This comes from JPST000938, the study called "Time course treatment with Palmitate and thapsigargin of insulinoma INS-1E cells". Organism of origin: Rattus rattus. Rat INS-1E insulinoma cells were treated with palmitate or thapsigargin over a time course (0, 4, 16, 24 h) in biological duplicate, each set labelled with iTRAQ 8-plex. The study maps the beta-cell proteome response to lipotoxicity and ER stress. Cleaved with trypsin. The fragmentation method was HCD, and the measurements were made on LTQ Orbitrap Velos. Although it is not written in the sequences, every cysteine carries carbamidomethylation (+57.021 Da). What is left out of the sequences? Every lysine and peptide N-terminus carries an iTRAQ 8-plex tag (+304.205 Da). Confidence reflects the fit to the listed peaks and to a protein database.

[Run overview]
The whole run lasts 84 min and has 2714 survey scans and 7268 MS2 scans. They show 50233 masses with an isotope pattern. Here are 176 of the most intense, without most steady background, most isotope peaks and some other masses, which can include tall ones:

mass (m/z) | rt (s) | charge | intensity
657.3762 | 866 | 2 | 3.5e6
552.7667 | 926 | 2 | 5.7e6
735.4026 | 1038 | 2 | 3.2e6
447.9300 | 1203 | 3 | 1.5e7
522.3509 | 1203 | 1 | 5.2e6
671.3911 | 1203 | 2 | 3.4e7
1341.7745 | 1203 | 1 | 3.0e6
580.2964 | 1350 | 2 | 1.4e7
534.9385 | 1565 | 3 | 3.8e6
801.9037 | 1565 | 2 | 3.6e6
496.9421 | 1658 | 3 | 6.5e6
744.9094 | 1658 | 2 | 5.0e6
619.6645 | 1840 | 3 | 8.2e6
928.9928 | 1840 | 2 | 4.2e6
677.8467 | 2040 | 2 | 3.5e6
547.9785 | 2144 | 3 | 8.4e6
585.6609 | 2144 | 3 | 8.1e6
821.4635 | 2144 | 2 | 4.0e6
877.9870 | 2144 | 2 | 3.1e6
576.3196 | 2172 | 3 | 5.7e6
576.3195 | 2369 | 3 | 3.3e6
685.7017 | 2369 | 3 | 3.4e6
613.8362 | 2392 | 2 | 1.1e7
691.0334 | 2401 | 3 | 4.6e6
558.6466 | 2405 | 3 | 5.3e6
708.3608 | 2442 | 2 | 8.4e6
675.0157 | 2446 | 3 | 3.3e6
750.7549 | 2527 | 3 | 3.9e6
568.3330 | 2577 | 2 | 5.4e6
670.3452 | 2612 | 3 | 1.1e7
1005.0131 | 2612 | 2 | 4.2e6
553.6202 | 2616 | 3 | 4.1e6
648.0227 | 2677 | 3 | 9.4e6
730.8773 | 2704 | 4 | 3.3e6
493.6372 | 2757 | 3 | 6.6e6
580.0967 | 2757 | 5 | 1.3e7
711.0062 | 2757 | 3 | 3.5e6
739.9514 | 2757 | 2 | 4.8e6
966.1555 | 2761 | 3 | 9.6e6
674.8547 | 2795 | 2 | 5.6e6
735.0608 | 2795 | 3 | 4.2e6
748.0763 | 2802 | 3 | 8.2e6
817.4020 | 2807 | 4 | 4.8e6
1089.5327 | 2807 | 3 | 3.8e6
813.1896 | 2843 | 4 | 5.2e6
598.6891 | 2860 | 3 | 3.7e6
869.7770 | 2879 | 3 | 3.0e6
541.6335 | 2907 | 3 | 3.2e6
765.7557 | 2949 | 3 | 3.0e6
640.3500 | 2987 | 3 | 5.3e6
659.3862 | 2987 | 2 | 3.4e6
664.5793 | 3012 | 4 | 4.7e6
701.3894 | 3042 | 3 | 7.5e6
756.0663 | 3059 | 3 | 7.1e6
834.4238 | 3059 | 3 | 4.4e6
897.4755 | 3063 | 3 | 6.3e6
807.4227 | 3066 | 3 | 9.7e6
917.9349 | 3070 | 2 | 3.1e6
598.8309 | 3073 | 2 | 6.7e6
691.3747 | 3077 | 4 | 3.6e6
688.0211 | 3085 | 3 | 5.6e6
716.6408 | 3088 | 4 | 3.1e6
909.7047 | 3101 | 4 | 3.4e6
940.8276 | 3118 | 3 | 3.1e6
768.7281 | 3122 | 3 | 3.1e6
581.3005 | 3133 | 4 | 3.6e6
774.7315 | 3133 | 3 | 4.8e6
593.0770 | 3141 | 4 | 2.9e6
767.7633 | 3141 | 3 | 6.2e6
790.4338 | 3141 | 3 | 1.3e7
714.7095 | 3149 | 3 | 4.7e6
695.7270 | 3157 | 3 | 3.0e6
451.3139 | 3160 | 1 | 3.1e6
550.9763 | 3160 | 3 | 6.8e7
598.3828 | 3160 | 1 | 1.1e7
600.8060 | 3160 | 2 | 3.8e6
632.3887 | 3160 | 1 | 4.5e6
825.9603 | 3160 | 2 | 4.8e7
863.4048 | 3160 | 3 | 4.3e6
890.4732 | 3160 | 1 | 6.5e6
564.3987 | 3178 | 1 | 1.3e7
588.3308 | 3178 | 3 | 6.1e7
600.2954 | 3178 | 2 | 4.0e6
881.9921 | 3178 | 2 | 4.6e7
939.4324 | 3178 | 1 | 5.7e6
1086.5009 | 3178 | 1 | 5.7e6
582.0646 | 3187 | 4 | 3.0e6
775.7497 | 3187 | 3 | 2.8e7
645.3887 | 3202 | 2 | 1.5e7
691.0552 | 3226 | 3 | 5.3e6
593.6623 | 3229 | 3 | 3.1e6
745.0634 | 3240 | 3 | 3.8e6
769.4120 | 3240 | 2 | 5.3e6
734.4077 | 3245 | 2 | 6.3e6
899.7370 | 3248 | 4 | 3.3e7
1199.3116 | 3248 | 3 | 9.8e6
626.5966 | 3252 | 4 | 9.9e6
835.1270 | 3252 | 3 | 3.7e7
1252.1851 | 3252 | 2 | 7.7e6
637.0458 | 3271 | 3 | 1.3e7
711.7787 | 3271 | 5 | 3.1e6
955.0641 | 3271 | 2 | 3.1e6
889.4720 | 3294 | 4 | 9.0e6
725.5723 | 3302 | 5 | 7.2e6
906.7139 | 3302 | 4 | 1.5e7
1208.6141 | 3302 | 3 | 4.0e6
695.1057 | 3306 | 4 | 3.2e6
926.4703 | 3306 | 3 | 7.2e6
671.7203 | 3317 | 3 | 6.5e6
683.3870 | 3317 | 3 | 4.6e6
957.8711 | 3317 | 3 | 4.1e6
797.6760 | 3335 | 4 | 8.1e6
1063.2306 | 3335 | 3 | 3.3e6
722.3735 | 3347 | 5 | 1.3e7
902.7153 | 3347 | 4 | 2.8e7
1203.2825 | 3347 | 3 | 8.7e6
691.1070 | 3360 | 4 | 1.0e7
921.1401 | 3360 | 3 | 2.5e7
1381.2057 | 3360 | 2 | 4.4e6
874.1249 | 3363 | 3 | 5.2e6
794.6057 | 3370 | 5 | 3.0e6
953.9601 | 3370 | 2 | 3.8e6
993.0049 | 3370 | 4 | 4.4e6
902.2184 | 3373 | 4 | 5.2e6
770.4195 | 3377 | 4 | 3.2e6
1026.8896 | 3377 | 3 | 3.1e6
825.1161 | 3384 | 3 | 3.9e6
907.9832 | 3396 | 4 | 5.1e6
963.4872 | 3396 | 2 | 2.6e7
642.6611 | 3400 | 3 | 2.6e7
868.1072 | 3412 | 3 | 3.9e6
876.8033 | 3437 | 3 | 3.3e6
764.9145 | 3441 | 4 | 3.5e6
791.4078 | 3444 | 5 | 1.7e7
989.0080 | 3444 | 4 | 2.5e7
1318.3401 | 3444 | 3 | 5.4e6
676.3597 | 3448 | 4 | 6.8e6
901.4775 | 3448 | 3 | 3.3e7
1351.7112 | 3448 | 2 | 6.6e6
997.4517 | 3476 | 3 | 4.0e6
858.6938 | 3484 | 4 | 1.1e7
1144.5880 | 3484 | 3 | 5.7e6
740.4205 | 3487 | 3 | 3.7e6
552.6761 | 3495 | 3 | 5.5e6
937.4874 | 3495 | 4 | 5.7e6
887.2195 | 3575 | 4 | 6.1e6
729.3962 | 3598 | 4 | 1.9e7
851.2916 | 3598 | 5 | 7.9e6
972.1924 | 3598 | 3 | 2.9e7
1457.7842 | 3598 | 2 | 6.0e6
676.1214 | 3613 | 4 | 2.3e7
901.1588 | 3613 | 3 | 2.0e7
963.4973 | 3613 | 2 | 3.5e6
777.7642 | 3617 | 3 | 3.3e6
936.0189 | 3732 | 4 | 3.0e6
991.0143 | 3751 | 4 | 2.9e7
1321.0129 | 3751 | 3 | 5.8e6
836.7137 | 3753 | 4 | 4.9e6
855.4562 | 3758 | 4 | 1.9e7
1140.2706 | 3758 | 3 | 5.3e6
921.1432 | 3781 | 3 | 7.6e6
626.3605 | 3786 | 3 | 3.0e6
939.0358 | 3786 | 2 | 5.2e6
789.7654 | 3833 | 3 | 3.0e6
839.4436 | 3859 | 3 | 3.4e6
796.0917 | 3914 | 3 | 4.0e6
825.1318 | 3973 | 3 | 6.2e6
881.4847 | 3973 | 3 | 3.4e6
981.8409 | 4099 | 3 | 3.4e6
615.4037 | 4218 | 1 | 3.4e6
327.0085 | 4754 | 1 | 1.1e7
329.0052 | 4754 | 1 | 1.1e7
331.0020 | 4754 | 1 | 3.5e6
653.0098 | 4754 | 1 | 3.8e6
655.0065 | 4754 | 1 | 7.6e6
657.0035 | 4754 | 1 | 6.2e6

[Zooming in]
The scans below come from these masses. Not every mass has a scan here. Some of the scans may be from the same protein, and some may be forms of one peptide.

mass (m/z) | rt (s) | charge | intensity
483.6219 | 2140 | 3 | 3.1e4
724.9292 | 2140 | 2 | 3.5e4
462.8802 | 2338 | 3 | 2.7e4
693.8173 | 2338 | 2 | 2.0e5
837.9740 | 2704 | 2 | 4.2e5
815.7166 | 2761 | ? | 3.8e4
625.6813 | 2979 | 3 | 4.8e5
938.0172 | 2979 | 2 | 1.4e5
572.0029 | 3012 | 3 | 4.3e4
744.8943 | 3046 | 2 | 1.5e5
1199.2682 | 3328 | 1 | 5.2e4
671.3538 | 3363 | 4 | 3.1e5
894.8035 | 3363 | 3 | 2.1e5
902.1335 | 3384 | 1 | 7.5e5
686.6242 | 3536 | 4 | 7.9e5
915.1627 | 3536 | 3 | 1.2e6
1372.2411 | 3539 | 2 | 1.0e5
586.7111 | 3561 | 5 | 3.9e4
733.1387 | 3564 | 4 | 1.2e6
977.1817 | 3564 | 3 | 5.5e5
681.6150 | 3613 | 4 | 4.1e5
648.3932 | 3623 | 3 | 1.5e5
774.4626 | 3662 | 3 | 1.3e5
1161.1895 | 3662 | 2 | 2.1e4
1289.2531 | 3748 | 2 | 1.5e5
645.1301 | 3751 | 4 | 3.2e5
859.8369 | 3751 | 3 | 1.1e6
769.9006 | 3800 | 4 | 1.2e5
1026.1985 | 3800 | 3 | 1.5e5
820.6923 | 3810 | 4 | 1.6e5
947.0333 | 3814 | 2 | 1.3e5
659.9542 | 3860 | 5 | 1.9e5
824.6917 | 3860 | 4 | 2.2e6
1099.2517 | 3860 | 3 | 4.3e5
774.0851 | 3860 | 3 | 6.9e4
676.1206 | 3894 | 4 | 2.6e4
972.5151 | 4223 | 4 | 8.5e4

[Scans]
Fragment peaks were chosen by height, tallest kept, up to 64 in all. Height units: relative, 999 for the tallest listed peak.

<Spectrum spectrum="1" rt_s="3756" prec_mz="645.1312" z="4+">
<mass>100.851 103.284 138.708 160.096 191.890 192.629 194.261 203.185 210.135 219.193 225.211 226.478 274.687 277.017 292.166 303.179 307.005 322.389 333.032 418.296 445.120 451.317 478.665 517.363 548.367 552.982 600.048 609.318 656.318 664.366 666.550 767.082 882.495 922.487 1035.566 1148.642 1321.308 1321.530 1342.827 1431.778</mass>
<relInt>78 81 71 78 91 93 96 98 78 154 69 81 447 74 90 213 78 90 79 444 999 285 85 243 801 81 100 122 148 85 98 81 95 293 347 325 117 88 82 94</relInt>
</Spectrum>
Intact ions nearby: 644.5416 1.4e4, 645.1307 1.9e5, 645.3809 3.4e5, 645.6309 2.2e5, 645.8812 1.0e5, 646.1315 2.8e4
Candidates, best first:
1. LVM[+15.9949]EELLPTLQTDLLPK: fairly high
Source protein: Protein Niban 1 (Niban1, Q9ESN0, Rattus norvegicus)
Interpreted peaks: y1 (451.317), y2 (548.367), y2^2 (274.687), b1 (418.296), b2 (517.363), b5 (922.487), b6 (1035.566), b7 (1148.642), internal PTLQTD (656.318)

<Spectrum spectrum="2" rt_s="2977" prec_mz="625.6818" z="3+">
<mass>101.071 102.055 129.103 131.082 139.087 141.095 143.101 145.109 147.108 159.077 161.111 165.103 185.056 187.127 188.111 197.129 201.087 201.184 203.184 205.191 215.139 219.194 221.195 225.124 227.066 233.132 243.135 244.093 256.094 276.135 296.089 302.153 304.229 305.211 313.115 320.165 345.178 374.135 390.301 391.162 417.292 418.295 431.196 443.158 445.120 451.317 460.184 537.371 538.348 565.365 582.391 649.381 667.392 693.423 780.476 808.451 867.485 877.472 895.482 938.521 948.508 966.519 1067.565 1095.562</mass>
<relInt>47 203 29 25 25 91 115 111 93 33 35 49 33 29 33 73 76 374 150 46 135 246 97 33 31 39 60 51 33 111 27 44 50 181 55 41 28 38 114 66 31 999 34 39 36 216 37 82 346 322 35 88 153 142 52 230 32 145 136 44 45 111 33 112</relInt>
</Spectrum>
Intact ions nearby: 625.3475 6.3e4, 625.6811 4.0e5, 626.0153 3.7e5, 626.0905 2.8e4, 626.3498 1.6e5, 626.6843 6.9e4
Candidates, best first:
1. IFQDSAELESK: high
Source protein: Ribonucleoside-diphosphate reductase subunit M2 (Rrm2, Q4KLN6, Rattus norvegicus)
Interpreted peaks: y1 (451.317), y2 (538.348), y3 (667.392), y4 (780.476), b1 (418.295), b2 (565.365), b3 (693.423), b4 (808.451), b5 (895.482), b6 (966.519), b7 (1095.562), y3-H2O (649.381), b5-H2O (877.472), b6-H2O (948.508), a1 (390.301), a2 (537.371), a5 (867.485), a6 (938.521), a7 (1067.565), internal SA-CO (131.082), internal SA (159.077), internal AE (201.087), internal EL-CO (215.139), internal EL-H2O (225.124), internal EL (243.135), internal QD (244.093), internal FQ (276.135), internal FQD (391.162), imm(Q) (101.071), imm(E) (102.055), intact tag (305.211)

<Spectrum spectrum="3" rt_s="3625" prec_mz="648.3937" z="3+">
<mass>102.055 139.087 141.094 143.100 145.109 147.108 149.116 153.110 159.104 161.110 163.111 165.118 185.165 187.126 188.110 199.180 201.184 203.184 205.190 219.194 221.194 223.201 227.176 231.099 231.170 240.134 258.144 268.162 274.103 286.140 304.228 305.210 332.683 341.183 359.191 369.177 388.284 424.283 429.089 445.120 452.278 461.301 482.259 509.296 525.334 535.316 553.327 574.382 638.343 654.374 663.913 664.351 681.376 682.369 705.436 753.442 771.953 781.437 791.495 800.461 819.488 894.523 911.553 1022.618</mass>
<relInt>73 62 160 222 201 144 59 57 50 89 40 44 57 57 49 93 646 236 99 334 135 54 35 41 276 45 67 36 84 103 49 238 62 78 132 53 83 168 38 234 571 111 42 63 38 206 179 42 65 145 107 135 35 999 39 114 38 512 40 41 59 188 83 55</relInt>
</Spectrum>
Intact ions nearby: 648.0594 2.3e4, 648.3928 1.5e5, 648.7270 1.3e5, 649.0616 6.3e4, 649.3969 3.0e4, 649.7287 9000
Candidates, best first:
1. FTEVLKTN[+0.9840]GLLV: fairly high
Source protein: Large ribosomal subunit protein uL13 (Rpl13a, P35427, Rattus norvegicus)
Interpreted peaks: y2 (231.170), y7^2 (525.334), b1 (452.278), b2 (553.327), b3 (682.369), b4 (781.437), b5 (894.523), b6^2 (663.913), b8^2 (771.953), b9^2 (800.461), b2-H2O (535.316), b3-H2O (664.351), b7-H2O^2 (705.436), a1 (424.283), a3 (654.374), a4 (753.442), internal LL-CO (199.180), internal LL (227.176), internal TE (231.099), internal TN[+0.9840]G (274.103), internal N[+0.9840]GL (286.140), imm(E) (102.055), intact tag (305.210)

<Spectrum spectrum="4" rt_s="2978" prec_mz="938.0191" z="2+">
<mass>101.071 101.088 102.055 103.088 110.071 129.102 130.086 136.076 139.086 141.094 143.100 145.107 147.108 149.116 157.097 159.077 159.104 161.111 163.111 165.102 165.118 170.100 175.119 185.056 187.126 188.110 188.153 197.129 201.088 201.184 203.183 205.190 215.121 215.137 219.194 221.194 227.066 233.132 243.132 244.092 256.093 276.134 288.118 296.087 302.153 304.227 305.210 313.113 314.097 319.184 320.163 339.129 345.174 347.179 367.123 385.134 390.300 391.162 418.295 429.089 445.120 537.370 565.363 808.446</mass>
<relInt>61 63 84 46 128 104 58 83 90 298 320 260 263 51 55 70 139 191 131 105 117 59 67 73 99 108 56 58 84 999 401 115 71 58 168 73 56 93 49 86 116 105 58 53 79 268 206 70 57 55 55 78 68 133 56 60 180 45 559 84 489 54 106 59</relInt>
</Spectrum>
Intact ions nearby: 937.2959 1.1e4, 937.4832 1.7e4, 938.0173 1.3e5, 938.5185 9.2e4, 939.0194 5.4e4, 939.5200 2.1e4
Same neutral mass as scan 2, in a different charge state and at about the same time. Shared peaks include that scan's b1, b2 and b4.
Candidates, best first:
1. IFQDSAELESK: fairly high
Source protein: Ribonucleoside-diphosphate reductase subunit M2 (Rrm2, Q4KLN6, Rattus norvegicus)
Interpreted peaks: b1 (418.295), b2 (565.363), b4 (808.446), a1 (390.300), a2 (537.370), imm(Q) (101.071), imm(E) (102.055), intact tag (305.210)

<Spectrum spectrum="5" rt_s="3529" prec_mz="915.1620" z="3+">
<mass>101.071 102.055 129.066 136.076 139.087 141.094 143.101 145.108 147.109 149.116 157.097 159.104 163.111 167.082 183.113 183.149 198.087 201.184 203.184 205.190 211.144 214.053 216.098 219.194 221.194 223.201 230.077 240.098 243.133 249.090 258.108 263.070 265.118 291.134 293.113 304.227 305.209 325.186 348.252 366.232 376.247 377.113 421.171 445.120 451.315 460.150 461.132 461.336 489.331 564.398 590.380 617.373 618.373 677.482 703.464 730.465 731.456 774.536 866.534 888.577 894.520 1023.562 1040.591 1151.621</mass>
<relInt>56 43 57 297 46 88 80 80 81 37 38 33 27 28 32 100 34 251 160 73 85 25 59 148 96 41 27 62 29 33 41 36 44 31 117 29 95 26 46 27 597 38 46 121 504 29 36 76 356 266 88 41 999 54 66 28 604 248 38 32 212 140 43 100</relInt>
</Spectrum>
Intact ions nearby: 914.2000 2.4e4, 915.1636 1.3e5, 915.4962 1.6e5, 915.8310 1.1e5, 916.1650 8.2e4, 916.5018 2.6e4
Candidates, best first:
1. AIEIYEQVGANTM[+15.9949]DNPLLK: high
Source protein: Beta-soluble NSF attachment protein (Napb, P85969, Rattus norvegicus)
Interpreted peaks: y1 (451.315), y2 (564.398), y3 (677.482), y4 (774.536), y5 (888.577), b1 (376.247), b2 (489.331), b3 (618.373), b4 (731.456), b5 (894.520), b6 (1023.562), b7 (1151.621), a1 (348.252), a2 (461.336), a3 (590.380), a4 (703.464), a5 (866.534), internal GA (129.066), internal VG (157.097), internal PL-CO (183.149), internal NT-H2O (198.087), internal PL (211.144), internal NT (216.098), internal DN (230.077), internal EQ-H2O (240.098), internal IE (243.133), internal TM[+15.9949] (249.090), internal EQ (258.108), internal M[+15.9949]D (263.070), internal YE-CO (265.118), internal YE (293.113), internal NPL (325.186), internal M[+15.9949]DN (377.113), internal YEQ (421.171), imm(Q) (101.071), imm(E) (102.055), imm(Y) (136.076), intact tag (305.209)

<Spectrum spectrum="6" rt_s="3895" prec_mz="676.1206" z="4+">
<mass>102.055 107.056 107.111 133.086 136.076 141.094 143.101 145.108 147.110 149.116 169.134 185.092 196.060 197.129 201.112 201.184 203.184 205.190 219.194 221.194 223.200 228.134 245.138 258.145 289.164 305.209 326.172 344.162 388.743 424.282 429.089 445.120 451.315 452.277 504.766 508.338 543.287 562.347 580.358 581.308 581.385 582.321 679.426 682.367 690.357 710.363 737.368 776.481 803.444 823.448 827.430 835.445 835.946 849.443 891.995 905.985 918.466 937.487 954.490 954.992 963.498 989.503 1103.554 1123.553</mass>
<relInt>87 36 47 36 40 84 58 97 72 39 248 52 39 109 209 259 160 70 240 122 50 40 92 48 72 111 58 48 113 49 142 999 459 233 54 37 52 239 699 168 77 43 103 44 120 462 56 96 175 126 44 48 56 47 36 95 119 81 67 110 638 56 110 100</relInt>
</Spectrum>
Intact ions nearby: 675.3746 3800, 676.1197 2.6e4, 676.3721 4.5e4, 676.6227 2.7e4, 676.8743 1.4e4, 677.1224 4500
Candidates, best first:
1. FEELNADLFRGTLDPVEK: high
Source protein: Heat shock cognate 71 kDa protein (Hspa8, P63018, Rattus norvegicus)
Interpreted peaks: y1 (451.315), y2 (580.358), y3 (679.426), y4 (776.481), y4^2 (388.743), b1 (452.277), b3 (710.363), b4 (823.448), b5 (937.487), b7 (1123.553), b12^2 (849.443), b13^2 (905.985), b14^2 (963.498), y2-H2O (562.347), b14-H2O^2 (954.490), b14-NH3^2 (954.992), a1 (424.282), a3 (682.367), internal PV-CO (169.134), internal PV (197.129), internal LN (228.134), internal LDP (326.172), imm(E) (102.055), intact tag (305.209)

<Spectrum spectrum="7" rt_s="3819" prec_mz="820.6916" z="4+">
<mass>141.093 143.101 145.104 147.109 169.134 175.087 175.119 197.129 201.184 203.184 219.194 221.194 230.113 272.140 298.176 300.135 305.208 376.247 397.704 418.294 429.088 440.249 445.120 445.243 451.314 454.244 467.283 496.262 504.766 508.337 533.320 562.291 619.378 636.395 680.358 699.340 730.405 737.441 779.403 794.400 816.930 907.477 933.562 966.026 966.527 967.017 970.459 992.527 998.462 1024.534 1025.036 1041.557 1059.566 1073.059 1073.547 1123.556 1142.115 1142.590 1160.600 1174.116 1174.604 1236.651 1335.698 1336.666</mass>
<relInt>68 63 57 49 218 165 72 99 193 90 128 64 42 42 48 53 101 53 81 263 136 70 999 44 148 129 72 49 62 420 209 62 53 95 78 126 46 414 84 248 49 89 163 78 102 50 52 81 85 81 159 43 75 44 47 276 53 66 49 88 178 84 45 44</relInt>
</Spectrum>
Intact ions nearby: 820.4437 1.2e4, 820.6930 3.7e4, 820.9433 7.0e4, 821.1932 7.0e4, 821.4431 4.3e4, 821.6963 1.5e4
Candidates, best first:
1. IDM[+15.9949]NLTDLLGELQRDPW[+15.9949]PVTQGK: medium
2. IDM[+15.9949]NLTDLLGELQRDP[+15.9949]WPVTQGK: very low
Positional isomers that this scan does not fully resolve.
Source protein: Protein transport protein SEC23 (Sec23b, A0A8I5ZKS5, Rattus norvegicus)
Interpreted peaks for the leading candidate: y1 (451.314), y2 (508.337), y3 (636.395), y4 (737.441), y6 (933.562), y6^2 (467.283), y14^2 (966.026), b1 (418.294), b2 (533.320), b3 (680.358), b4 (794.400), b5 (907.477), b7 (1123.556), b8 (1236.651), b14^2 (967.017), b15^2 (1024.534), b16^2 (1073.059), y3-NH3 (619.378), b4-CH4SO (730.405), b7-CH4SO (1059.566), internal PVT (298.176), intact tag (305.208), y14^2 isotope (966.527), b15^2 isotope (1025.036), b16^2 isotope (1073.547)

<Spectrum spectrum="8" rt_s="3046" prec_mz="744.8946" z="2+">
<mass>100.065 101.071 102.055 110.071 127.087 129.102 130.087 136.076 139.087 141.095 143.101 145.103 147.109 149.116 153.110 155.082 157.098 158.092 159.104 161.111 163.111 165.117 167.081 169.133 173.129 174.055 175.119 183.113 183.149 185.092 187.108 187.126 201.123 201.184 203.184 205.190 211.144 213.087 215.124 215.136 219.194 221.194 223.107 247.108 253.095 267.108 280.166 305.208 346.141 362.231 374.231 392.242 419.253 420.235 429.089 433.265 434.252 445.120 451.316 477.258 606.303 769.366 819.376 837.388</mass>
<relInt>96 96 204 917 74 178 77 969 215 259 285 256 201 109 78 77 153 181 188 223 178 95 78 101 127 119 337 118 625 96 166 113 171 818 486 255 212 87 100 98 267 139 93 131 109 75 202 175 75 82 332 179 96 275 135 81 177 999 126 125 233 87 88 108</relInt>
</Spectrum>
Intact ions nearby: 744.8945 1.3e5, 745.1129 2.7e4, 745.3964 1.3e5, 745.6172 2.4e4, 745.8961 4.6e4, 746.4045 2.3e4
Candidates, best first: unknown

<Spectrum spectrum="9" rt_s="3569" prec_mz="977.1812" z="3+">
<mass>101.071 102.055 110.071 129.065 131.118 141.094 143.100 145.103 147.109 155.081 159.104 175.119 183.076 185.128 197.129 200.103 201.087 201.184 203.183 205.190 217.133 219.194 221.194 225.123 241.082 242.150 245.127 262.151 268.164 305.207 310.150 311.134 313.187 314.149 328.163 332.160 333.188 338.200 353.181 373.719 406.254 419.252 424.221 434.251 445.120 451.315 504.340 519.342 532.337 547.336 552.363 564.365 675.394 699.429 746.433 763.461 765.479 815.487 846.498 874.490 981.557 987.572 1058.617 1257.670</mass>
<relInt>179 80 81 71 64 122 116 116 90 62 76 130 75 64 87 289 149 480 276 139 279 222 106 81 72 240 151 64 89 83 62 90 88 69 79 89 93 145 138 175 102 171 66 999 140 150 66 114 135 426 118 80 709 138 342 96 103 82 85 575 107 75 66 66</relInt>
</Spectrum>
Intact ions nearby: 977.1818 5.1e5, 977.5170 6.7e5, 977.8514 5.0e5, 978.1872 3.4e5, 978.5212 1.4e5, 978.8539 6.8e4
Candidates, best first:
1. ELQAQIAELQEDFESEKASR: high
Source protein: Myosin-10 (Myh10, Q9JLT0, Rattus norvegicus)
Interpreted peaks: y1 (175.119), y2 (262.151), y3 (333.188), y4 (765.479), y6 (981.557), y8 (1257.670), b1 (434.251), b2 (547.336), b3 (675.394), b4 (746.433), b5 (874.490), b6 (987.572), b7 (1058.617), y2-NH3 (245.127), a1 (406.254), a2 (519.342), a5 (846.498), internal AE-H2O (183.076), internal IA (185.128), internal QA (200.103), internal AE (201.087), internal LQ (242.150), internal LQA (313.187), internal QAQ (328.163), internal KA (504.340), imm(Q) (101.071), imm(E) (102.055), intact tag (305.207)

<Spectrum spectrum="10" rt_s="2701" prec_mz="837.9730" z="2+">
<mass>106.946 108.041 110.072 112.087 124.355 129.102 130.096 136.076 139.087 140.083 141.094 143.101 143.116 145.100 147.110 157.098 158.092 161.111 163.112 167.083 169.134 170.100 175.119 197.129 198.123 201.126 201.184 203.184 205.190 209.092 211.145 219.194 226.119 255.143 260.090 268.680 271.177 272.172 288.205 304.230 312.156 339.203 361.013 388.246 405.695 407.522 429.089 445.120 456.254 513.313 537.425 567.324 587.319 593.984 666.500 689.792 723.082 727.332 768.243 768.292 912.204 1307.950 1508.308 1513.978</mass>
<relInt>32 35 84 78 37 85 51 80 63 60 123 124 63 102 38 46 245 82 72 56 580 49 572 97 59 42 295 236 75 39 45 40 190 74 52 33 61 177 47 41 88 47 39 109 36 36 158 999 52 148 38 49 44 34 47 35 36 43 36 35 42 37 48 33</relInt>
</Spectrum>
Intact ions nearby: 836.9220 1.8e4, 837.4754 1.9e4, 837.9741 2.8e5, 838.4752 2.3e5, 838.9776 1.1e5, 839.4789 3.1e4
Candidates, best first: no reliable match

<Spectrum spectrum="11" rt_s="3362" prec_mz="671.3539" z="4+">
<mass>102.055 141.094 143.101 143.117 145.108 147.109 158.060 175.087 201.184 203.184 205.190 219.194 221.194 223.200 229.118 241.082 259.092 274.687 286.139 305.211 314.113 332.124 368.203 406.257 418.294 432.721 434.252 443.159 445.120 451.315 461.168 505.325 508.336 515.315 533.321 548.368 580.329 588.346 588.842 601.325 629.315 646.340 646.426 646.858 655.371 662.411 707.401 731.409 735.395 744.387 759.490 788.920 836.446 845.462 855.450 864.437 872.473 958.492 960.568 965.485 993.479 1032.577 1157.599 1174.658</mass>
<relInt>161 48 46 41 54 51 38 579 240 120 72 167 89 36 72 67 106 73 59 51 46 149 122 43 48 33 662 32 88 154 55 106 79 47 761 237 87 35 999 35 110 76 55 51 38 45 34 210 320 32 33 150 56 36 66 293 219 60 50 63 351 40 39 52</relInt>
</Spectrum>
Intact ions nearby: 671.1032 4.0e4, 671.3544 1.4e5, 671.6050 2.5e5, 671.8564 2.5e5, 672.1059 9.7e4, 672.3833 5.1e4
Candidates, best first:
1. EVW[+15.9949]EELDGLDPNRFNPK: fairly high
Source protein: Nucleobindin-1 (Nucb1, Q63083, Rattus norvegicus)
Interpreted peaks: y1 (451.315), y2 (548.368), y2^2 (274.687), y3 (662.411), y7^2 (588.842), y10^2 (731.409), y11^2 (788.920), y12^2 (845.462), b1 (434.252), b2 (533.321), b3 (735.395), b4 (864.437), b5 (993.479), y7-NH3^2 (580.329), b2-H2O (515.315), a1 (406.257), a2 (505.325), a3 (707.401), a4 (836.446), a5 (965.485), internal LD (229.118), internal EE-H2O (241.082), internal EE (259.092), internal LDG (286.139), internal W[+15.9949]E-H2O (314.113), internal W[+15.9949]E (332.124), internal PNR (368.203), internal W[+15.9949]EE-H2O (443.159), internal W[+15.9949]EE (461.168), internal PNRFN (629.315), imm(E) (102.055), intact tag (305.211)

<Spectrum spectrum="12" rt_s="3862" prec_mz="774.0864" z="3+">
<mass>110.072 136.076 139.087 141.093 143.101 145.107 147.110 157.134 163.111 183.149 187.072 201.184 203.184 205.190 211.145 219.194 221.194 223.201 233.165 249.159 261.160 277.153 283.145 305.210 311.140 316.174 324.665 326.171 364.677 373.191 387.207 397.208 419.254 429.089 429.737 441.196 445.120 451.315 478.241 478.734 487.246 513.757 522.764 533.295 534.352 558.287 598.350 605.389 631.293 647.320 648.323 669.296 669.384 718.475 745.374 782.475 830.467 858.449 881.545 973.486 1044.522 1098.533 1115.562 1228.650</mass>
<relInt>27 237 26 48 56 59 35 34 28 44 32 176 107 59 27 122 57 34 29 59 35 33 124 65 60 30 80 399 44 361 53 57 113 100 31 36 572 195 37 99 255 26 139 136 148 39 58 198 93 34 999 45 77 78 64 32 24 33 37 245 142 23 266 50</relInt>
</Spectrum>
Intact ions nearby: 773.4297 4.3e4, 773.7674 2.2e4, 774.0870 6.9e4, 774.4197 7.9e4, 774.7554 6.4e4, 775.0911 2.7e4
Candidates, best first:
1. NNDPLDAAIFYLAM[+15.9949]K: high
Source protein: DmX-like protein 1 (Dmxl1, A0A8I5ZU67, Rattus norvegicus)
Interpreted peaks: y1 (451.315), y2 (598.350), y3 (669.384), y4 (782.475), b1 (419.254), b2 (533.295), b3 (648.323), b4 (745.374), b5 (858.449), b6 (973.486), b7 (1044.522), b8 (1115.562), b9 (1228.650), y2-CH4SO (534.352), y3-CH4SO (605.389), y4-CH4SO (718.475), y5-CH4SO (881.545), b3-NH3 (631.293), b8-NH3 (1098.533), a5 (830.467), internal DPL (326.171), internal PLDA (397.208), internal DPLD (441.196), imm(Y) (136.076), intact tag (305.210)

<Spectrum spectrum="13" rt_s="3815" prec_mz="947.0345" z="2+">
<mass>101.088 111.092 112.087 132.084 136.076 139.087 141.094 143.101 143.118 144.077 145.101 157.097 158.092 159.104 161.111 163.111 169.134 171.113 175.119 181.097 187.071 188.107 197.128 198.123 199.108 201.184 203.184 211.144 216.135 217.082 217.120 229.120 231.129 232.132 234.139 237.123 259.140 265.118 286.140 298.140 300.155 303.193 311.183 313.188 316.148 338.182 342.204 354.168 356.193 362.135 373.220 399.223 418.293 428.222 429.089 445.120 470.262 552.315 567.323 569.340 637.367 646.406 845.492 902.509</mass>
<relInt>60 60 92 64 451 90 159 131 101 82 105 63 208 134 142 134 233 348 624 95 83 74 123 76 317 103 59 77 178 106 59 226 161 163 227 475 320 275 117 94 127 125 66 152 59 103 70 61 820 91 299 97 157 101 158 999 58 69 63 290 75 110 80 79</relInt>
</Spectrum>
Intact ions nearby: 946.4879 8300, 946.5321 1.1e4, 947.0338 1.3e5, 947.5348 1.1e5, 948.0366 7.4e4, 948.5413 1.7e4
Candidates, best first: unassigned

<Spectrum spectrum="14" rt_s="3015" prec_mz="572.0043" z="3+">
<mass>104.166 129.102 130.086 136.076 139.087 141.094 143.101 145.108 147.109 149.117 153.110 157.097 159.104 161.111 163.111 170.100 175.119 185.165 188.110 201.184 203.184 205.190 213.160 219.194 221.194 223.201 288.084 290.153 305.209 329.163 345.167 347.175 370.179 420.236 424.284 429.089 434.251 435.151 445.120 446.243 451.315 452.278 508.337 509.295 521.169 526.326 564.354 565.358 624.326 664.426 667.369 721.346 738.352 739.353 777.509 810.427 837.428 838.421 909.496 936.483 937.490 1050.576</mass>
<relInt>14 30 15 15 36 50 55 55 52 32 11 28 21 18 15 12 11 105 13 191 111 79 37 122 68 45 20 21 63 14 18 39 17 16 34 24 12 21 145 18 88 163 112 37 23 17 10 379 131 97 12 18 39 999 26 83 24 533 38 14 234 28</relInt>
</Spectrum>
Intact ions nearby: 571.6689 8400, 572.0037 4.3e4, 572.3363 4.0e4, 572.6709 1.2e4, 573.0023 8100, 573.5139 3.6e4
Candidates, best first:
1. FGDDVVLVGGK: high
Source protein: Eukaryotic translation initiation factor 2-alpha kinase 3 (Eif2ak3, Q9Z1Z1, Rattus norvegicus)
Interpreted peaks: y1 (451.315), y2 (508.337), y3 (565.358), y4 (664.426), y5 (777.509), b1 (452.278), b2 (509.295), b3 (624.326), b4 (739.353), b5 (838.421), b6 (937.490), b7 (1050.576), b4-H2O (721.346), a1 (424.284), a5 (810.427), a6 (909.496), internal VG-CO (129.102), internal VG (157.097), internal VL-CO (185.165), internal VL (213.160), internal GDD (288.084), intact tag (305.209)

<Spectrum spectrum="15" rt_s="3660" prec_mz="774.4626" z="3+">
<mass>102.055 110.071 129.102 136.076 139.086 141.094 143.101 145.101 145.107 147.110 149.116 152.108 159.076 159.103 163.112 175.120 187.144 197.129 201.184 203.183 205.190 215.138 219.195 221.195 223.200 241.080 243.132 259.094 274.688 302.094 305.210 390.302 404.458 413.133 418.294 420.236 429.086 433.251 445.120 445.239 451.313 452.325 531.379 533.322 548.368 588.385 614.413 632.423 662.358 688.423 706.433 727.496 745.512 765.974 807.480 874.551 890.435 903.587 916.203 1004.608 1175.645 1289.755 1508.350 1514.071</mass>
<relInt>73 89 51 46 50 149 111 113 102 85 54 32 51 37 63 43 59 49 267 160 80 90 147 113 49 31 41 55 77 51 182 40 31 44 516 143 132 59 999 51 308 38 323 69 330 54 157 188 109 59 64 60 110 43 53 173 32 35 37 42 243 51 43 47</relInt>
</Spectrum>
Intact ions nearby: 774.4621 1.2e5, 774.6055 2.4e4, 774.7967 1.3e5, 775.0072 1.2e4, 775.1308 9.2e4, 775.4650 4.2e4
Candidates, best first:
1. IITLEEGDLILTGTPK: high
Source protein: Oxaloacetate tautomerase FAHD1, mitochondrial (Fahd1, Q6AYQ8, Rattus norvegicus)
Interpreted peaks: y1 (451.313), y2 (548.368), y2^2 (274.688), y4 (706.433), y5 (807.480), b1 (418.294), b2 (531.379), b3 (632.423), b4 (745.512), b5 (874.551), b8 (1175.645), y4-H2O (688.423), b3-H2O (614.413), b4-H2O (727.496), a1 (390.302), internal EGD (302.094), imm(E) (102.055), intact tag (305.210)

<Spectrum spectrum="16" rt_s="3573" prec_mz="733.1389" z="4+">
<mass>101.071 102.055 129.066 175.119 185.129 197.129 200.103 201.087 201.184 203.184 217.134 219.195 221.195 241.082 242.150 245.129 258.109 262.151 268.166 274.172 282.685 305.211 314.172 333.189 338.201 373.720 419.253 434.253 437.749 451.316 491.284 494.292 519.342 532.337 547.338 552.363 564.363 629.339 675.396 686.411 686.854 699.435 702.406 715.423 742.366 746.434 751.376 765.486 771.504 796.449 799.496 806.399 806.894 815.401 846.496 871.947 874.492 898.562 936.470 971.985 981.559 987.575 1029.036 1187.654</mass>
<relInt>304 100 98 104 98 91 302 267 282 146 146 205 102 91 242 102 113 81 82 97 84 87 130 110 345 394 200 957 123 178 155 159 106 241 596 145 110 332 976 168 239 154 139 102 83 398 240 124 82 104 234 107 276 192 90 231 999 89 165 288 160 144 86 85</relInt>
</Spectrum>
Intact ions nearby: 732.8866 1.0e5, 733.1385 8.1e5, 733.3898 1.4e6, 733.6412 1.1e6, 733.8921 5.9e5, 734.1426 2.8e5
The same neutral mass as scan 9, in a different charge state and at about the same time. The peaks in common include that scan's b4, b5, b6, y1, y2, y3, y4 and y6.
Candidates, best first:
1. ELQAQIAELQEDFESEKASR: high
Source protein: Myosin-10 (Myh10, Q9JLT0, Rattus norvegicus)
Interpreted peaks: y1 (175.119), y2 (262.151), y3 (333.189), y4 (765.486), y6 (981.559), y6^2 (491.284), y8^2 (629.339), y9^2 (686.854), y10^2 (751.376), y11^2 (815.401), y12^2 (871.947), y13^2 (936.470), y14^2 (971.985), b1 (434.253), b2 (547.338), b3 (675.396), b4 (746.434), b5 (874.492), b6 (987.575), b8 (1187.654), y10-H2O^2 (742.366), y11-H2O^2 (806.399), y11-NH3^2 (806.894), a2 (519.342), a5 (846.496), internal IA (185.129), internal QA (200.103), internal AE (201.087), internal LQ (242.150), internal QE (258.109), internal IAE (314.172), imm(Q) (101.071), imm(E) (102.055), intact tag (305.211)

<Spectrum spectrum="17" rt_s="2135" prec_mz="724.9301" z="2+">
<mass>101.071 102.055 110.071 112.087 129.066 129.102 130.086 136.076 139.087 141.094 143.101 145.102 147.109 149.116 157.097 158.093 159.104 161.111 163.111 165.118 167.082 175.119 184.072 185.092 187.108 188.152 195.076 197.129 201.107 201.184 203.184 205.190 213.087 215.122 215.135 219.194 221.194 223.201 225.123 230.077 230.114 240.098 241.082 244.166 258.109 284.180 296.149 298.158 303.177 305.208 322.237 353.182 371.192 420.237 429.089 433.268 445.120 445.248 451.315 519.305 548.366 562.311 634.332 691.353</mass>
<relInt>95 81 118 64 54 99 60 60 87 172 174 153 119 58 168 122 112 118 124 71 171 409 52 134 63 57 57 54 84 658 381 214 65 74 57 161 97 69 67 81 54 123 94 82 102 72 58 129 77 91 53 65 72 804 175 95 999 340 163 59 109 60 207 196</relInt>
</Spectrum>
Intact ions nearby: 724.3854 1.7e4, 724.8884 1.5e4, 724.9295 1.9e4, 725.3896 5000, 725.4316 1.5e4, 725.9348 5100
Candidates, best first:
1. DVDGLPPK: high
Source protein: Striatin 4 (Strn4, A0A8I6AK86, Rattus norvegicus)
Interpreted peaks: y1 (451.315), y2 (548.366), b1 (420.237), b2 (519.305), b3 (634.332), b4 (691.353), intact tag (305.208)

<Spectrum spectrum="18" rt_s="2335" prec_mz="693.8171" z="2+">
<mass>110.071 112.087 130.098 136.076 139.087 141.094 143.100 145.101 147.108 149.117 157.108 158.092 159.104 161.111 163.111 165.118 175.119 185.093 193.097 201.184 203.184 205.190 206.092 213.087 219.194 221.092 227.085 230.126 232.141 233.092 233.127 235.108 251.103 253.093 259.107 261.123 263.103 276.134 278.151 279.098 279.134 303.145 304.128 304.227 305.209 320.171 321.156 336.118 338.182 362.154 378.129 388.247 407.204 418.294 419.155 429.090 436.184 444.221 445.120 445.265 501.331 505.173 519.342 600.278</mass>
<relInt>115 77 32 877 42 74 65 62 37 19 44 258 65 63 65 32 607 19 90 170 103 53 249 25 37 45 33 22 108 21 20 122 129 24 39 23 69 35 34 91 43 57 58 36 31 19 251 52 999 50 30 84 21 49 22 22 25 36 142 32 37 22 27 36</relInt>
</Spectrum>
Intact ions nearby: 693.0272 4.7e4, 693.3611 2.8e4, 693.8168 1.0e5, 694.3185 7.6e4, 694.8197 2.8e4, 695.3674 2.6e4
Candidates, best first:
1. M[+15.9949]GYDFDYR: fairly high
Source protein: Adenylate cyclase type 9 (Adcy9, M0R5U4, Rattus norvegicus)
Interpreted peaks: y1 (175.119), y2 (338.182), y4 (600.278), y1-H2O (157.108), y1-NH3 (158.092), y2-H2O (320.171), y2-NH3 (321.156), y3-NH3 (436.184), b2-CH4SO (445.265), internal GY-CO (193.097), internal GY (221.092), internal DF-CO (235.108), internal YD-CO (251.103), internal DF (263.103), internal YD (279.098), internal GYD (336.118), internal DFD (378.129), imm(R-NH3) (112.087), imm(Y) (136.076), intact tag (305.209)

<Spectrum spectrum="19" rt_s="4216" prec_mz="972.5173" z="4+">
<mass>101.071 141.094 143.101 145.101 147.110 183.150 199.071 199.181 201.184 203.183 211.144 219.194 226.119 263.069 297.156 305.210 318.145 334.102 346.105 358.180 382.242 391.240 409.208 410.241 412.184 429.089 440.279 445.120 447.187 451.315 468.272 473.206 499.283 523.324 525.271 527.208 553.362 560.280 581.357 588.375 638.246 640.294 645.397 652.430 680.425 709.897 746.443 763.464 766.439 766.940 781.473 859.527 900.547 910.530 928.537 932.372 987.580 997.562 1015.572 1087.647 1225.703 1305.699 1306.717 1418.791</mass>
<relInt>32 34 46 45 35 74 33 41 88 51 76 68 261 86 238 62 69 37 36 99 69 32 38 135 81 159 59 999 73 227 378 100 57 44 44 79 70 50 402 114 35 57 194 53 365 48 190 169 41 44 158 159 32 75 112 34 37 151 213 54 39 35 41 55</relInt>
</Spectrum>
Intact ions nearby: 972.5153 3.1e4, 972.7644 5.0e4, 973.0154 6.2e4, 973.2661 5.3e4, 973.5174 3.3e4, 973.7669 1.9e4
Candidates, best first:
1. YLVTFSPLM[+15.9949]DTQDDPQAIIIW[+31.9898]DILTGHK: medium
2. YLVTFSPLMDTQDDP[+15.9949]QAIIIW[+31.9898]DILTGHK: very low
Positional isomers that this scan does not fully resolve.
Source protein: Eukaryotic translation initiation factor 3 subunit B (Eif3b, Q4G061, Rattus norvegicus)
Interpreted peaks for the leading candidate: y1 (451.315), y2 (588.375), y3 (645.397), y4 (746.443), y5 (859.527), y8 (1305.699), y9 (1418.791), y9^2 (709.897), y10^2 (766.439), b1 (468.272), b2 (581.357), b3 (680.425), b4 (781.473), b5 (928.537), b6 (1015.572), b8 (1225.703), b4-H2O (763.464), b5-H2O (910.530), b6-H2O (997.562), a1 (440.279), a2 (553.362), a3 (652.430), a5 (900.547), a6 (987.580), internal PL-CO (183.150), internal PL (211.144), internal PQ (226.119), internal M[+15.9949]D (263.069), internal PQA (297.156), internal W[+31.9898]D (334.102), internal PLM[+15.9949] (358.180), internal PQAI (410.241), internal DPQA (412.184), internal IW[+31.9898]D (447.187), internal PLM[+15.9949]D (473.206), internal PQAII (523.324), imm(Q) (101.071), intact tag (305.210), y10^2 isotope (766.940), y8 isotope (1306.717)

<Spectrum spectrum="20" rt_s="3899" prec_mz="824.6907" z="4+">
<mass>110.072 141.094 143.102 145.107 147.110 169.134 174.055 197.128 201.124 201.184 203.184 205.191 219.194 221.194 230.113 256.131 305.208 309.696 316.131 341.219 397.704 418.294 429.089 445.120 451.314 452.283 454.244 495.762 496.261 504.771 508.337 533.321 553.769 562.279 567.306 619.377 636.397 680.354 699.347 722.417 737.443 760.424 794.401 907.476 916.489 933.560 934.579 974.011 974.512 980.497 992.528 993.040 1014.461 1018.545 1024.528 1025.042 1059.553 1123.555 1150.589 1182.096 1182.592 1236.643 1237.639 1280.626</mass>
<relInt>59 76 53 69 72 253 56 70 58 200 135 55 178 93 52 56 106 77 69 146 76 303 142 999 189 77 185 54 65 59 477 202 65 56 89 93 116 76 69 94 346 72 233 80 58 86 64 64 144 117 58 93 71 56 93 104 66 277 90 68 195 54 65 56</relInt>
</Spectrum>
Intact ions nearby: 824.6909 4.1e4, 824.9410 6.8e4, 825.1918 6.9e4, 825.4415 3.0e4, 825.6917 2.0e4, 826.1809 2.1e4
Candidates, best first:
1. IDM[+15.9949]NLTDLLGELQRDPW[+31.9898]PVTQGK: fairly high
Source protein: Protein transport protein SEC23 (Sec23b, A0A8I5ZKS5, Rattus norvegicus)
Interpreted peaks: y1 (451.314), y2 (508.337), y3 (636.397), y4 (737.443), y6 (933.560), y14^2 (974.011), b1 (418.294), b2 (533.321), b3 (680.354), b4 (794.401), b5 (907.476), b7 (1123.555), b8 (1236.643), b15^2 (1024.528), b17^2 (1182.096), y3-NH3 (619.377), y7-H2O^2 (567.306), b7-CH4SO (1059.553), intact tag (305.208), y14^2 isotope (974.512), b15^2 isotope (1025.042), b8 isotope (1237.639)

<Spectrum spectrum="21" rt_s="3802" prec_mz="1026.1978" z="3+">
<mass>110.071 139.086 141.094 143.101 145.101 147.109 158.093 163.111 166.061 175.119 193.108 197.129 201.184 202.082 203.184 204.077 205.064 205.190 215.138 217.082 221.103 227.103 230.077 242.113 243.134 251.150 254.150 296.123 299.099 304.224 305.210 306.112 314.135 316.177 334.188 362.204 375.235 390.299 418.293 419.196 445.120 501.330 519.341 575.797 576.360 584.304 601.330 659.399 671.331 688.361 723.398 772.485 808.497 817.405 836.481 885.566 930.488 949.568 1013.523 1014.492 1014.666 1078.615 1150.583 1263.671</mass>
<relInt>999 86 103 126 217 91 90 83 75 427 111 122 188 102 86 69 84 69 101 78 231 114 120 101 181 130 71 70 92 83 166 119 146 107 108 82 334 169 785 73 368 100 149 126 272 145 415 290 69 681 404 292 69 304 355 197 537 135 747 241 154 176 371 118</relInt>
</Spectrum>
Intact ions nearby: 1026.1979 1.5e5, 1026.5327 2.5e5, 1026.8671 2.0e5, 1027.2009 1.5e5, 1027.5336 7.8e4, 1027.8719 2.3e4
Candidates, best first:
1. ITGM[+15.9949]LLEIDNSELLHM[+15.9949]LESPESLR: high
Source protein: Polyadenylate-binding protein 1 (Pabpc1, Q9EPH8, Rattus norvegicus)
Interpreted peaks: y1 (175.119), y3 (375.235), y5 (601.330), y6 (688.361), y7 (817.405), y8 (930.488), b1 (418.293), b2 (519.341), b3 (576.360), b4 (723.398), b5 (836.481), b6 (949.568), b7 (1078.615), y1-NH3 (158.093), y5-NH3 (584.304), y6-NH3 (671.331), y9-CH4SO (1013.523), y10-CH4SO (1150.583), y11-CH4SO (1263.671), b2-H2O (501.330), b4-CH4SO (659.399), b5-CH4SO (772.485), b6-CH4SO (885.566), a1 (390.299), a5 (808.497), internal NS (202.082), internal GM[+15.9949] (205.064), internal LE-CO (215.138), internal SE (217.082), internal PE (227.103), internal DN (230.077), internal LE (243.134), internal LH (251.150), internal ESP-H2O (296.123), internal TGM[+15.9949] (306.112), internal ESP (314.135), internal TGM[+15.9949]L (419.196), imm(H) (110.071), intact tag (305.210)

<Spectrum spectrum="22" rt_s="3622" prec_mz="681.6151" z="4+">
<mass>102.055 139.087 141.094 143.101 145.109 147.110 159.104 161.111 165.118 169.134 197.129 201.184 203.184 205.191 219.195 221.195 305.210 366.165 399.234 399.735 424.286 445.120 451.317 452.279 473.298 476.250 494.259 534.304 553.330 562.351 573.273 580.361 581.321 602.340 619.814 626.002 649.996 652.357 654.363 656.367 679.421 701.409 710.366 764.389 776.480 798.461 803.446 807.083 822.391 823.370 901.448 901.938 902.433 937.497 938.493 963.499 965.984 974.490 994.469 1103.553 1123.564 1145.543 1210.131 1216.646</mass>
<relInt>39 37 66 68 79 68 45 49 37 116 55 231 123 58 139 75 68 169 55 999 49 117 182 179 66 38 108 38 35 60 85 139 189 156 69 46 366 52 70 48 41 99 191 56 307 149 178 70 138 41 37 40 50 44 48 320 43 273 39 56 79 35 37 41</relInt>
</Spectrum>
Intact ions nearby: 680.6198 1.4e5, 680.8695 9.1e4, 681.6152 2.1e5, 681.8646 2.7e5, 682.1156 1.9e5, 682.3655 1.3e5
Relative to scan 6, the neutral mass is about 21.98 Da heavier. Recurring here: scan 6's b1, b3, b5, b7, y1, y2, y3 and y4. Shifted by that mass, divided by the ion's charge: scan 6's b14^2 to 974.490.
Candidates, best first:
1. FEELNADLFRGTLDPVEK with a sodium ion in place of a proton (+21.982 Da); the site is not settled: fairly high
Source protein: Heat shock cognate 71 kDa protein (Hspa8, P63018, Rattus norvegicus)
Interpreted peaks: y1 (451.317), y2 (580.361), y3 (679.421), y4 (776.480), y11^3 (534.304), b1 (452.279), b2 (581.321), b3 (710.366), b5 (937.497), b7 (1123.564), b14^2 (974.490), y2-H2O (562.351), b14-NH3^2 (965.984), a1 (424.286), a2 (553.330), imm(E) (102.055), intact tag (305.210), b5 isotope (938.493)

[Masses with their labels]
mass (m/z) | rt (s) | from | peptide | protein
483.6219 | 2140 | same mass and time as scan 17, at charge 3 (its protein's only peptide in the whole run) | DVDGLPPK | Strn4 (rests on one peptide)
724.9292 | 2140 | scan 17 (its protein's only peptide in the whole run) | DVDGLPPK | Strn4 (rests on one peptide)
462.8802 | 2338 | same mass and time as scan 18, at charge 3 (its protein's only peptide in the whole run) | M[+15.9949]GYDFDYR | Adcy9 (rests on one peptide)
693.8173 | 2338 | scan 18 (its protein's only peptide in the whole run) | M[+15.9949]GYDFDYR | Adcy9 (rests on one peptide)
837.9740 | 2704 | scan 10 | unknown | -
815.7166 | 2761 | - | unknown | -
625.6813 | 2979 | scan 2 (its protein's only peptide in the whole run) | IFQDSAELESK | Rrm2 (rests on one peptide)
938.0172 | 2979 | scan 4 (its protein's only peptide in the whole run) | IFQDSAELESK | Rrm2 (rests on one peptide)
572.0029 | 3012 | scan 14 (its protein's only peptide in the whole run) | FGDDVVLVGGK | Eif2ak3 (rests on one peptide)
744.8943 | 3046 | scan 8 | unknown | -
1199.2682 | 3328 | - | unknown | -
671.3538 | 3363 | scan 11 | EVW[+15.9949]EELDGLDPNRFNPK | Nucb1
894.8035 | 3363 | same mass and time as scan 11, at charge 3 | EVW[+15.9949]EELDGLDPNRFNPK | Nucb1
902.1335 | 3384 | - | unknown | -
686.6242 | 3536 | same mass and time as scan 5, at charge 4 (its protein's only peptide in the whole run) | AIEIYEQVGANTM[+15.9949]DNPLLK | Napb (rests on one peptide)
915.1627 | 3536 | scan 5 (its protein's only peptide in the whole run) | AIEIYEQVGANTM[+15.9949]DNPLLK | Napb (rests on one peptide)
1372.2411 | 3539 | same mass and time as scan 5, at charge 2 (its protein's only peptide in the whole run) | AIEIYEQVGANTM[+15.9949]DNPLLK | Napb (rests on one peptide)
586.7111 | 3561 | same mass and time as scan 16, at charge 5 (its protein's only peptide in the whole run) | ELQAQIAELQEDFESEKASR | Myh10 (rests on one peptide)
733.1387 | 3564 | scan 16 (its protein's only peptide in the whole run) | ELQAQIAELQEDFESEKASR | Myh10 (rests on one peptide)
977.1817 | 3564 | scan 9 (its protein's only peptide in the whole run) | ELQAQIAELQEDFESEKASR | Myh10 (rests on one peptide)
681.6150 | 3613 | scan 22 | FEELNADLFRGTLDPVEK and a sodium ion in place of a proton (+21.982 Da), position not fixed by the fragments | Hspa8
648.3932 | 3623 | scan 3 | FTEVLKTN[+0.9840]GLLV | Rpl13a
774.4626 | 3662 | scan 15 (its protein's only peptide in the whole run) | IITLEEGDLILTGTPK | Fahd1 (rests on one peptide)
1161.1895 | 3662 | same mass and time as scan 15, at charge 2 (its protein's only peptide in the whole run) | IITLEEGDLILTGTPK | Fahd1 (rests on one peptide)
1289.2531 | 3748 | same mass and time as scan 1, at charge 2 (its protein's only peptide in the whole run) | LVM[+15.9949]EELLPTLQTDLLPK | Niban1 (rests on one peptide)
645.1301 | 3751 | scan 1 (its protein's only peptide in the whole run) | LVM[+15.9949]EELLPTLQTDLLPK | Niban1 (rests on one peptide)
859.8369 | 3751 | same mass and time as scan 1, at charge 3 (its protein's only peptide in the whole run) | LVM[+15.9949]EELLPTLQTDLLPK | Niban1 (rests on one peptide)
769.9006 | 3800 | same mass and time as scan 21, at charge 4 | ITGM[+15.9949]LLEIDNSELLHM[+15.9949]LESPESLR | Pabpc1
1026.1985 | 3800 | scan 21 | ITGM[+15.9949]LLEIDNSELLHM[+15.9949]LESPESLR | Pabpc1
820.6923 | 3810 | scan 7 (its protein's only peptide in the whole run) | IDM[+15.9949]NLTDLLGELQRDPW[+15.9949]PVTQGK (site uncertain) | Sec23b (rests on one peptide)
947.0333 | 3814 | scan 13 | unknown | -
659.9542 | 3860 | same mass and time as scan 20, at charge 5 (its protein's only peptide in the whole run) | IDM[+15.9949]NLTDLLGELQRDPW[+31.9898]PVTQGK | Sec23b (rests on one peptide)
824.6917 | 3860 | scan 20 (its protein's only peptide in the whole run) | IDM[+15.9949]NLTDLLGELQRDPW[+31.9898]PVTQGK | Sec23b (rests on one peptide)
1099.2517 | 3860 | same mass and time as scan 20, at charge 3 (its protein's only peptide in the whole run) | IDM[+15.9949]NLTDLLGELQRDPW[+31.9898]PVTQGK | Sec23b (rests on one peptide)
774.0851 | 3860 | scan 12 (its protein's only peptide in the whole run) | NNDPLDAAIFYLAM[+15.9949]K | Dmxl1 (rests on one peptide)
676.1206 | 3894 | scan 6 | FEELNADLFRGTLDPVEK | Hspa8
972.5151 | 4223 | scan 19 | YLVTFSPLM[+15.9949]DTQDDPQAIIIW[+31.9898]DILTGHK (site uncertain) | Eif3b